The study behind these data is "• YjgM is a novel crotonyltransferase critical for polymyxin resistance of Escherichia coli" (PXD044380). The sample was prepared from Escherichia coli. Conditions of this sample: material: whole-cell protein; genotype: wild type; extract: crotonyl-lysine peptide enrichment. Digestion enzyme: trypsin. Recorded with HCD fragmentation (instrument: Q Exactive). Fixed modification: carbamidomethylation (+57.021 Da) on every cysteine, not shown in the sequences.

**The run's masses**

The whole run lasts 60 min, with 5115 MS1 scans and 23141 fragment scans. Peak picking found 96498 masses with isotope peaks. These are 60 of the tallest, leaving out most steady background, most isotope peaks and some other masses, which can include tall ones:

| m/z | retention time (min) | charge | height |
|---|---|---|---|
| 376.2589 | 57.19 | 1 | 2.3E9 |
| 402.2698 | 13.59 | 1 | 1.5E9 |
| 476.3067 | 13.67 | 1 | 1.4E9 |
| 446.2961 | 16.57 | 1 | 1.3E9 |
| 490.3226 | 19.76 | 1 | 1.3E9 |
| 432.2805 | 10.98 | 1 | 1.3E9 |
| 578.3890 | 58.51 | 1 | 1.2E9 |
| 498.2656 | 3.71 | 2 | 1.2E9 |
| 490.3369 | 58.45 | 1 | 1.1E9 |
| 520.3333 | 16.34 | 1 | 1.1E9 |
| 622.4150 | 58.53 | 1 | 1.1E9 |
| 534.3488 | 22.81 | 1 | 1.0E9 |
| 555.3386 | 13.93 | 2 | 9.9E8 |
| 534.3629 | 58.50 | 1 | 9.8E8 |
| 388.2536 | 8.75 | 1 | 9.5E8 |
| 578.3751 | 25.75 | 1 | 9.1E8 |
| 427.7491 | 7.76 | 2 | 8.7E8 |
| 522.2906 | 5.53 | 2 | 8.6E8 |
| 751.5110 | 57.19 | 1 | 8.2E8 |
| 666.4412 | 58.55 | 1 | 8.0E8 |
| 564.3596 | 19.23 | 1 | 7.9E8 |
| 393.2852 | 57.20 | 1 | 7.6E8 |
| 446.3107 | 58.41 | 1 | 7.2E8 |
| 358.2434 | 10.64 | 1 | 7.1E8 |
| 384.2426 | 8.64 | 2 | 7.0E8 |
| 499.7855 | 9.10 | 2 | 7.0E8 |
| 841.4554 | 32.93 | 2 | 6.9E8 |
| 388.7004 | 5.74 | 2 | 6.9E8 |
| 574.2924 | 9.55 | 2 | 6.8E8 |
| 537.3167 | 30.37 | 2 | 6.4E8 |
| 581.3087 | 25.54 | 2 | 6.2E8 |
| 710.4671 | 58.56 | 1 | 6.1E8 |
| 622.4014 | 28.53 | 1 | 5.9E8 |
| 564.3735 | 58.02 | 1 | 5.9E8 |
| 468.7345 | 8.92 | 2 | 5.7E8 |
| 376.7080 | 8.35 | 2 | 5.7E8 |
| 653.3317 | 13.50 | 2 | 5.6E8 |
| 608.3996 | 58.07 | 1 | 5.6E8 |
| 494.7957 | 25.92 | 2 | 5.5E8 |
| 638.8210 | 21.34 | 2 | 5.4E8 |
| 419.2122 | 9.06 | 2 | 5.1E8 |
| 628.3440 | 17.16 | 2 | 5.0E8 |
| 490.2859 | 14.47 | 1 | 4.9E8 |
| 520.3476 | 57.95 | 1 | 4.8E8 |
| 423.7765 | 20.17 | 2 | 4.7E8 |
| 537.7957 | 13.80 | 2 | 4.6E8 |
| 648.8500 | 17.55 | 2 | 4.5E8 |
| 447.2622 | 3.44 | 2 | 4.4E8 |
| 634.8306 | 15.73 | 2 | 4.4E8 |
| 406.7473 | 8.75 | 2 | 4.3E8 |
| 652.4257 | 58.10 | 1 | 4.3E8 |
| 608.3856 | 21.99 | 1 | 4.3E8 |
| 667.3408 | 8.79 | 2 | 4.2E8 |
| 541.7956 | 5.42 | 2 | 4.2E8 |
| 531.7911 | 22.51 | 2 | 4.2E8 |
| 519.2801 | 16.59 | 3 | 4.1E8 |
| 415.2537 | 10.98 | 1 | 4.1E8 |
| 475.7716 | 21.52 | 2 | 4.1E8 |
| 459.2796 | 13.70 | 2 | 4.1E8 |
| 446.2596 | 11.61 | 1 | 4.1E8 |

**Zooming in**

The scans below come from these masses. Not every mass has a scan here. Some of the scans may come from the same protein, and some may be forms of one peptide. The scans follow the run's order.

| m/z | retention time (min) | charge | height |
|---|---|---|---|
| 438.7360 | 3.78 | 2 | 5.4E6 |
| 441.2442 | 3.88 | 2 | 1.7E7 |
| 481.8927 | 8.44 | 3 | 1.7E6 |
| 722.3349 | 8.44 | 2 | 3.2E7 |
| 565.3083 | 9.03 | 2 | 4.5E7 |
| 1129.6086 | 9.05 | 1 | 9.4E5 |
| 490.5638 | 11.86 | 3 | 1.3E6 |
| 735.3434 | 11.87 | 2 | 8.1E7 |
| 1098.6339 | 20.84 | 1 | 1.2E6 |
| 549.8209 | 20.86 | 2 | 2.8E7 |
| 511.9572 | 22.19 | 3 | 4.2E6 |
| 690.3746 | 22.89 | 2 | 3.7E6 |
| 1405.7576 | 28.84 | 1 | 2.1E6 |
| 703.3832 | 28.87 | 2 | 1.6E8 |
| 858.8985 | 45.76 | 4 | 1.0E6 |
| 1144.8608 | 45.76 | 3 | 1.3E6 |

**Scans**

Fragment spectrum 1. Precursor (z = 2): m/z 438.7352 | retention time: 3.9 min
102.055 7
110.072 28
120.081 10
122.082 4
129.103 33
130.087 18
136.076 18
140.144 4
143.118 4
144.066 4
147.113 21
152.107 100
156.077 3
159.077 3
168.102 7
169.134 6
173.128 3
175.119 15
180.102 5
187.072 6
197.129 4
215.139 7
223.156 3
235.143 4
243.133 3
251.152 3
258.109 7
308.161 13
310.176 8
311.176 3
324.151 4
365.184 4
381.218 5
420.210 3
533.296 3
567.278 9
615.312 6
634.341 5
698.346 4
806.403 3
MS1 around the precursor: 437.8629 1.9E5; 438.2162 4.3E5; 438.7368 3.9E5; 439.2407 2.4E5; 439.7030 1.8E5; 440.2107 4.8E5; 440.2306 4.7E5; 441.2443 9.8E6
Fragment matches: 147.113 y1; 420.210 y4; 533.296 y5; 634.341 y6; 243.133 b2; 129.103 y1-H2O; 130.087 y1-NH3; 215.139 a2; 102.055 immonium E
Best candidate: LETIEGSK (70%)
From: Pyruvate dehydrogenase E1 component (aceE, P0AFG9), if the peptide is right

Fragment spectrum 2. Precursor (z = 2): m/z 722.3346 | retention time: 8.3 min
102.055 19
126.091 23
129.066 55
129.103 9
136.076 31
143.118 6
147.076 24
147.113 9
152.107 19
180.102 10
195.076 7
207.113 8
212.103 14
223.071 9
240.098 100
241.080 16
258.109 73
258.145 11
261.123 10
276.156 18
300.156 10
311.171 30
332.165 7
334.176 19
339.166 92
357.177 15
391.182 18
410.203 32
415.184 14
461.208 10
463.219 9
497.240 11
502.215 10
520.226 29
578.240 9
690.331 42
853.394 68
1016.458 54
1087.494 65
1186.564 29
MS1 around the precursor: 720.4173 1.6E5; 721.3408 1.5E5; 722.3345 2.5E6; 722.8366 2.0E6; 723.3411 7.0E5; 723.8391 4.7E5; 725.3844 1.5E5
Fragment matches: 147.113 y1; 276.156 y2; 391.182 y3; 520.226 y4; 690.331 y5; 853.394 y6; 1016.458 y7; 1087.494 y8; 1186.564 y9; 258.109 b2; 357.177 b3; 129.103 y1-H2O; 258.145 y2-H2O; 502.215 y4-H2O; 240.098 b2-H2O; 241.080 b2-NH3; 339.166 b3-H2O; 410.203 b4-H2O; 102.055 a1; 300.156 int(K(+42.01)E); 334.176 int(YK(+42.01)); 415.184 int(K(+42.01)ED); 463.219 int(YK(+42.01)E); 497.240 int(YYK(+42.01)); 126.091 immonium K(ac)-NH3; 136.076 immonium Y; 143.118 immonium K(ac)
Best candidate: EQVAYYK(+42.01)EDEK (90%)
From: Pyruvate dehydrogenase E1 component (aceE, P0AFG9)

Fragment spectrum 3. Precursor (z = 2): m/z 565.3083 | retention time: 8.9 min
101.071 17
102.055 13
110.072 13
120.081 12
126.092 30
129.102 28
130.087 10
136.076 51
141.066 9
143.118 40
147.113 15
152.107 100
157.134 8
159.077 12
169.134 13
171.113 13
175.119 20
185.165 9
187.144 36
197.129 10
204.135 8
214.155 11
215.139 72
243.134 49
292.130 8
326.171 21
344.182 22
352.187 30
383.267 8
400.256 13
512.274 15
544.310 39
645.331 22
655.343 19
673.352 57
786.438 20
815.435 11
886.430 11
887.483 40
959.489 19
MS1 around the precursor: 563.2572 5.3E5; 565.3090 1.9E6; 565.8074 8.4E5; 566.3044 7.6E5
Fragment matches: 147.113 y1; 204.135 y2; 400.256 y3; 544.310 y5; 673.352 y6; 786.438 y7; 887.483 y8; 243.134 b2; 344.182 b3; 129.102 y1-H2O; 130.087 y1-NH3; 655.343 y6-H2O; 326.171 b3-H2O; 215.139 a2; 102.055 immonium E
Best candidate: LETIEGSK(+68.03)GK (99%)
From: Pyruvate dehydrogenase E1 component (aceE, P0AFG9)

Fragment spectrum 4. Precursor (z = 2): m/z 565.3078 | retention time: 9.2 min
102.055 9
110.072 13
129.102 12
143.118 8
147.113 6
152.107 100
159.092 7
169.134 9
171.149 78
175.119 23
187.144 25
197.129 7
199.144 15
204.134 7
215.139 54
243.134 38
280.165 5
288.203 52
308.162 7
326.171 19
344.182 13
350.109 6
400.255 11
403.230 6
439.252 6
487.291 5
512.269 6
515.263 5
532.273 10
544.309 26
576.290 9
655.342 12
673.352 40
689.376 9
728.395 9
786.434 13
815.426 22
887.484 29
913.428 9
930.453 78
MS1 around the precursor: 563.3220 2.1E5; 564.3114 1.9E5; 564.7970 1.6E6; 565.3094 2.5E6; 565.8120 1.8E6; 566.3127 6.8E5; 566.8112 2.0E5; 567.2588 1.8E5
Same precursor as scan 3 and at about the same time. Shared peaks include scan 3's b3, y1, y2, y3, y5, y6, y7 and y8.
Fragment matches: 147.113 y1; 204.134 y2; 400.255 y3; 487.291 y4; 544.309 y5; 673.352 y6; 786.434 y7; 887.484 y8; 243.134 b2; 344.182 b3; 129.102 y1-H2O; 655.342 y6-H2O; 326.171 b3-H2O; 439.252 b4-H2O; 215.139 a2; 102.055 immonium E
Best candidate: LETIEGSK(+68.03)GK (99%)
From: Pyruvate dehydrogenase E1 component (aceE, P0AFG9)

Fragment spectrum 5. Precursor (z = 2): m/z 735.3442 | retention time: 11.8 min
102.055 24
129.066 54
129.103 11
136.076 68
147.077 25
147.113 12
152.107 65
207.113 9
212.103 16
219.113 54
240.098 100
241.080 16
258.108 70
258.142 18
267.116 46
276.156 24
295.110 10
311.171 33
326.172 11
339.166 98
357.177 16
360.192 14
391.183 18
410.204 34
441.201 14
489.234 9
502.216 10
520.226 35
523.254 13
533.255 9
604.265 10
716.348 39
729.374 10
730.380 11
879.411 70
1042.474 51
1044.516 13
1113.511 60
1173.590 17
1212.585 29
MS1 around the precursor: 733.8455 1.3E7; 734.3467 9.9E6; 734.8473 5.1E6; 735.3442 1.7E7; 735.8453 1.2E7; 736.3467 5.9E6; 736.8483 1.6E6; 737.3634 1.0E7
Compared with scan 2, the neutral mass is about 26.02 Da heavier. The peaks in common include scan 2's b2, b3, y1, y2, y3 and y4. Moved by the same mass: scan 2's y5 to 716.348, y6 to 879.411, y7 to 1042.474, y8 to 1113.511, y9 to 1212.585.
Fragment matches: 147.113 y1; 276.156 y2; 391.183 y3; 520.226 y4; 716.348 y5; 879.411 y6; 1042.474 y7; 1113.511 y8; 1212.585 y9; 258.108 b2; 357.177 b3; 129.103 y1-H2O; 258.142 y2-H2O; 502.216 y4-H2O; 240.098 b2-H2O; 241.080 b2-NH3; 339.166 b3-H2O; 410.204 b4-H2O; 102.055 a1; 326.172 int(K(+68.03)E); 360.192 int(YK(+68.03)); 441.201 int(K(+68.03)ED); 489.234 int(YK(+68.03)E); 523.254 int(YYK(+68.03)); 604.265 int(YK(+68.03)ED); 136.076 immonium Y
Best candidate: EQVAYYK(+68.03)EDEK (99%)
From: Pyruvate dehydrogenase E1 component (aceE, P0AFG9)

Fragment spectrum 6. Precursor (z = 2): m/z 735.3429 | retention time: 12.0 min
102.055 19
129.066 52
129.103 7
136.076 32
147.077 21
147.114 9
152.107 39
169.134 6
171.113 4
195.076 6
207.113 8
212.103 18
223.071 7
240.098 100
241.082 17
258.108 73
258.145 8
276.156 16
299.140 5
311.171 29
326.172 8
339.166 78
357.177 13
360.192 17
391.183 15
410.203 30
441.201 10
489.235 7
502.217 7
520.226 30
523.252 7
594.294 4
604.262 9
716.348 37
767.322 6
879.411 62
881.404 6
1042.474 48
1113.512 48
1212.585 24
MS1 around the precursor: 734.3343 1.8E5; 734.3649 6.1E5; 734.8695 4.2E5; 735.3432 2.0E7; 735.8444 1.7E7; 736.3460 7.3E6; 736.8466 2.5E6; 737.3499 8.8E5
The same precursor as scan 5 and at about the same time. Recurring here: scan 5's y2, y3, y4, y5, y6, y7, y8 and y9.
Fragment matches: 147.114 y1; 276.156 y2; 391.183 y3; 520.226 y4; 716.348 y5; 879.411 y6; 1042.474 y7; 1113.512 y8; 1212.585 y9; 258.108 b2; 357.177 b3; 129.103 y1-H2O; 258.145 y2-H2O; 502.217 y4-H2O; 240.098 b2-H2O; 241.082 b2-NH3; 339.166 b3-H2O; 410.203 b4-H2O; 102.055 a1; 171.113 int(VA); 326.172 int(K(+68.03)E); 360.192 int(YK(+68.03)); 441.201 int(K(+68.03)ED); 489.235 int(YK(+68.03)E); 523.252 int(YYK(+68.03)); 594.294 int(AYYK(+68.03)); 604.262 int(YK(+68.03)ED); 136.076 immonium Y
Best candidate: EQVAYYK(+68.03)EDEK (99%)
From: Pyruvate dehydrogenase E1 component (aceE, P0AFG9)

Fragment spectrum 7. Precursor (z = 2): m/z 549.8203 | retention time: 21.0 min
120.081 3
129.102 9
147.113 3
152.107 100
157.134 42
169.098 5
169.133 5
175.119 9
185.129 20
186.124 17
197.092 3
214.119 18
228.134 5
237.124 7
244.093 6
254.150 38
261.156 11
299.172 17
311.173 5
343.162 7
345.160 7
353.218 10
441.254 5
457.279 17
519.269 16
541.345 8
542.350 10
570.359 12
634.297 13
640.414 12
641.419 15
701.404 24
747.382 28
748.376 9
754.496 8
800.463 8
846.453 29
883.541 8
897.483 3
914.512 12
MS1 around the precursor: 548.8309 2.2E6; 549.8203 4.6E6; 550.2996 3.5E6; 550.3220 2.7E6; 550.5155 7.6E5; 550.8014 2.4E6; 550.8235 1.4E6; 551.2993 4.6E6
Fragment matches: 147.113 y1; 261.156 y2; 457.279 y3; 570.359 y4; 701.404 y5; 800.463 y6; 914.512 y7; 185.129 b2; 299.172 b3; 129.102 y1-H2O; 897.483 y7-NH3; 157.134 a2; 345.160 int(NVM); 441.254 int(MLK(+68.03))
Best candidate: ALNVMLK(+68.03)NK (99%)
From: Pyruvate dehydrogenase E1 component (aceE, P0AFG9)

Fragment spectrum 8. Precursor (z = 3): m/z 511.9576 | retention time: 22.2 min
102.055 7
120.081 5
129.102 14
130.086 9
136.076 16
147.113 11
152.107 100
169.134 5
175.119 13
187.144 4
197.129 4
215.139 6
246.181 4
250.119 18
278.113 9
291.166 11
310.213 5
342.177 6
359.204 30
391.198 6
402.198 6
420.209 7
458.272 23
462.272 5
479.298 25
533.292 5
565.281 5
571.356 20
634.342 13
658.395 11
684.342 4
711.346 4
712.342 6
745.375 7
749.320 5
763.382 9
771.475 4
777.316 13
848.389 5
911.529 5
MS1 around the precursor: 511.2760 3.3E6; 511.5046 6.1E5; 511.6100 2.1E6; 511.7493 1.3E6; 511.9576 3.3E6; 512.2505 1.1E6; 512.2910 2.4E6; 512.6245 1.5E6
Fragment matches: 147.113 y1; 291.166 y3; 420.209 y4; 533.292 y5; 634.342 y6; 763.382 y7; 462.272 b4; 658.395 b5; 771.475 b6; 129.102 y1-H2O; 130.086 y1-NH3; 402.198 y4-H2O; 745.375 y7-H2O; 102.055 immonium E; 136.076 immonium Y
Best candidate: KGIYK(+68.03)LETIEGSK (90%); else K(+68.03)GIYKLETIEGSK (5%)
From: Pyruvate dehydrogenase E1 component (aceE, P0AFG9)

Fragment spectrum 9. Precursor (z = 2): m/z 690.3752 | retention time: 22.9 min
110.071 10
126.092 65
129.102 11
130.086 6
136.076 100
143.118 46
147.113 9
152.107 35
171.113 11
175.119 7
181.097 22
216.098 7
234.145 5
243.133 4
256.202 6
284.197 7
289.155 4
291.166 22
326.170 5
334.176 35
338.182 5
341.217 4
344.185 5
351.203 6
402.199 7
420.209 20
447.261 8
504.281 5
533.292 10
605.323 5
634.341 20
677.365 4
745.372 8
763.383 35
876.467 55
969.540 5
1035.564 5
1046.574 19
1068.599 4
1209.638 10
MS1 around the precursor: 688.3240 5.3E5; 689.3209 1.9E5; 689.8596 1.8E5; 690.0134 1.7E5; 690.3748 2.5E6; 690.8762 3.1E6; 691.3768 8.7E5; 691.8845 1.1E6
Relative to scan 8, the neutral mass is about 154.12 Da lighter. The peaks in common include scan 8's y1, y3, y4, y5, y6 and y7. Moved by the same mass: that scan's b5 to 504.281 (b4 here).
Fragment matches: 147.113 y1; 234.145 y2; 291.166 y3; 420.209 y4; 533.292 y5; 634.341 y6; 763.383 y7; 876.467 y8; 1046.574 y9; 1209.638 y10; 605.323 y10++; 171.113 b2; 334.176 b3; 504.281 b4; 129.102 y1-H2O; 130.086 y1-NH3; 402.199 y4-H2O; 745.372 y7-H2O; 143.118 a2; 243.133 int(LE); 256.202 int(K(+42.01)L-CO); 284.197 int(K(+42.01)L); 326.170 int(LET-H2O); 344.185 int(LET); 447.261 int(IYK(+42.01)); 126.092 immonium K(ac)-NH3; 136.076 immonium Y
Best candidate: GIYK(+42.01)LETIEGSK (90%)
From: Pyruvate dehydrogenase E1 component (aceE, P0AFG9)

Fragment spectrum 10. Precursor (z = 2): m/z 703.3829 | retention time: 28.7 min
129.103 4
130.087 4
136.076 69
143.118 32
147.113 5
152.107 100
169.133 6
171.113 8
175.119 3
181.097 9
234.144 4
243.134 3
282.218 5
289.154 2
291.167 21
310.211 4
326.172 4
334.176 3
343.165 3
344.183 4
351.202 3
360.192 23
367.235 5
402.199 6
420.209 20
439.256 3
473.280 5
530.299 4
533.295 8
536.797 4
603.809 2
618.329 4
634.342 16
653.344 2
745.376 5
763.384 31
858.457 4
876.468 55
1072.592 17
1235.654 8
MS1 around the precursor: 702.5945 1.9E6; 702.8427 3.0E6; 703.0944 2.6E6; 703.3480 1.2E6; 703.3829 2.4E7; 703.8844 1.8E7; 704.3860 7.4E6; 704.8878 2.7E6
Against scan 8, the neutral mass is about 128.10 Da lighter. The peaks in common include scan 8's y1, y3, y4, y5, y6 and y7. Shifted by that mass: that scan's b4 to 334.176 (b3 here), b5 to 530.299 (b4 here).
Fragment matches: 147.113 y1; 234.144 y2; 291.167 y3; 420.209 y4; 533.295 y5; 634.342 y6; 763.384 y7; 876.468 y8; 1072.592 y9; 536.797 y9++; 1235.654 y10; 618.329 y10++; 171.113 b2; 334.176 b3; 530.299 b4; 129.103 y1-H2O; 130.087 y1-NH3; 402.199 y4-H2O; 745.376 y7-H2O; 858.457 y8-H2O; 143.118 a2; 243.134 int(LE); 282.218 int(K(+68.03)L-CO); 310.211 int(K(+68.03)L); 326.172 int(LET-H2O); 344.183 int(LET); 360.192 int(YK(+68.03)); 439.256 int(K(+68.03)LE); 136.076 immonium Y
Best candidate: GIYK(+68.03)LETIEGSK (99%)
From: Pyruvate dehydrogenase E1 component (aceE, P0AFG9)

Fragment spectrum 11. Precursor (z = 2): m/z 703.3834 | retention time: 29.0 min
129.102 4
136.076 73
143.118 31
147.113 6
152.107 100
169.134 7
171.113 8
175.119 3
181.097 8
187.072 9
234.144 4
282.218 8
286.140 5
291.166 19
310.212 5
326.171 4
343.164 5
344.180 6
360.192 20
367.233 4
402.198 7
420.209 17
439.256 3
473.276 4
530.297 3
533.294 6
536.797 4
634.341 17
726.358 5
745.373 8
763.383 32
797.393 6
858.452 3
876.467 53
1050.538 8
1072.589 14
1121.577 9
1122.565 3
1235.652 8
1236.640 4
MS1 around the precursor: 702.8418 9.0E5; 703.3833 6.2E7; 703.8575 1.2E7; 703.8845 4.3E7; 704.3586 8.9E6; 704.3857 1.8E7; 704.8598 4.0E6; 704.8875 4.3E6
Same precursor as scan 10 and at about the same time. Recurring here: that scan's y4, y5, y6, y7, y8, y9, y9++ and y10.
Fragment matches: 147.113 y1; 234.144 y2; 291.166 y3; 420.209 y4; 533.294 y5; 634.341 y6; 763.383 y7; 876.467 y8; 1072.589 y9; 536.797 y9++; 1235.652 y10; 171.113 b2; 530.297 b4; 129.102 y1-H2O; 402.198 y4-H2O; 745.373 y7-H2O; 858.452 y8-H2O; 143.118 a2; 187.072 int(EG); 282.218 int(K(+68.03)L-CO); 310.212 int(K(+68.03)L); 326.171 int(LET-H2O); 344.180 int(LET); 360.192 int(YK(+68.03)); 439.256 int(K(+68.03)LE); 473.276 int(IYK(+68.03)); 136.076 immonium Y
Best candidate: GIYK(+68.03)LETIEGSK (99%)
From: Pyruvate dehydrogenase E1 component (aceE, P0AFG9)

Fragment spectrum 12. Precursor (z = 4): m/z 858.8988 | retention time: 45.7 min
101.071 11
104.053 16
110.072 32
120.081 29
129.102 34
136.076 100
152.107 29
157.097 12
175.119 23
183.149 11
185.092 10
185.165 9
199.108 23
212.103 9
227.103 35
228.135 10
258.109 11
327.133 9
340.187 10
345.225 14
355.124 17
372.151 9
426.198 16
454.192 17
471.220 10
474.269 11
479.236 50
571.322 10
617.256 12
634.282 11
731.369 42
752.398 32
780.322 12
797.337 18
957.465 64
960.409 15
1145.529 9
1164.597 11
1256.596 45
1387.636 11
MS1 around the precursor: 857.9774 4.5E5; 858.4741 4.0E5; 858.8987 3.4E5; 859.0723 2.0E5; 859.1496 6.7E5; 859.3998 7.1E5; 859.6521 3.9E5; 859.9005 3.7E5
Fragment matches: 175.119 y1; 345.225 y3; 474.269 y4; 731.369 y7; 957.465 y9; 479.236 y9++; 1256.596 y12; 1387.636 y13; 258.109 b2; 372.151 b3; 471.220 b4; 634.282 b5; 960.409 b7; 355.124 b3-NH3; 454.192 b4-NH3; 617.256 b5-NH3; 780.322 b6-NH3; 101.071 a1; 199.108 int(PE-CO); 227.103 int(PE); 228.135 int(LN); 327.133 int(YY); 104.053 immonium M; 110.072 immonium H; 136.076 immonium Y
Best candidate: QENVYYYITTLNENYHMPAMPEGAEEGIR (90%)
From: Pyruvate dehydrogenase E1 component (aceE, P0AFG9)

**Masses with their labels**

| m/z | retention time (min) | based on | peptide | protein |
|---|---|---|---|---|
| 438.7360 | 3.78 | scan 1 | LETIEGSK (uncertain) | aceE, if the peptide is right |
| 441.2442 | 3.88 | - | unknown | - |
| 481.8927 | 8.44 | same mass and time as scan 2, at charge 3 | EQVAYYK(+42.01)EDEK | aceE |
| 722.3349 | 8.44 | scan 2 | EQVAYYK(+42.01)EDEK | aceE |
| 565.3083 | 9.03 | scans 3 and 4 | LETIEGSK(+68.03)GK | aceE |
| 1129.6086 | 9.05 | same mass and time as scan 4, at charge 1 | LETIEGSK(+68.03)GK | aceE |
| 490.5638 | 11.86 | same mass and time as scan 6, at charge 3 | EQVAYYK(+68.03)EDEK | aceE |
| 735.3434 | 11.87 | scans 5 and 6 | EQVAYYK(+68.03)EDEK | aceE |
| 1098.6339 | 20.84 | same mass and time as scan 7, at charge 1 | ALNVMLK(+68.03)NK | aceE |
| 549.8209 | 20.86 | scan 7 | ALNVMLK(+68.03)NK | aceE |
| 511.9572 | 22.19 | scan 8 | KGIYK(+68.03)LETIEGSK (site uncertain) | aceE |
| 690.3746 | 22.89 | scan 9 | GIYK(+42.01)LETIEGSK | aceE |
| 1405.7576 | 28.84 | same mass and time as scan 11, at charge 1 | GIYK(+68.03)LETIEGSK | aceE |
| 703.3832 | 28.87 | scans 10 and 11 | GIYK(+68.03)LETIEGSK | aceE |
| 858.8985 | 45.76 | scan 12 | QENVYYYITTLNENYHMPAMPEGAEEGIR | aceE |
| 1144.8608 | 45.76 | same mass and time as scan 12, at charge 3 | QENVYYYITTLNENYHMPAMPEGAEEGIR | aceE |

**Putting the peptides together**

- Scans 2, 3, 4, 5, 6, 7, 8, 9, 10, 11 and 12: 6 peptides of Pyruvate dehydrogenase E1 component (aceE, P0AFG9). These scans cover residues 502-510, 552-562 and 683-726 of its 887 residues. Scan 1 may belong here too.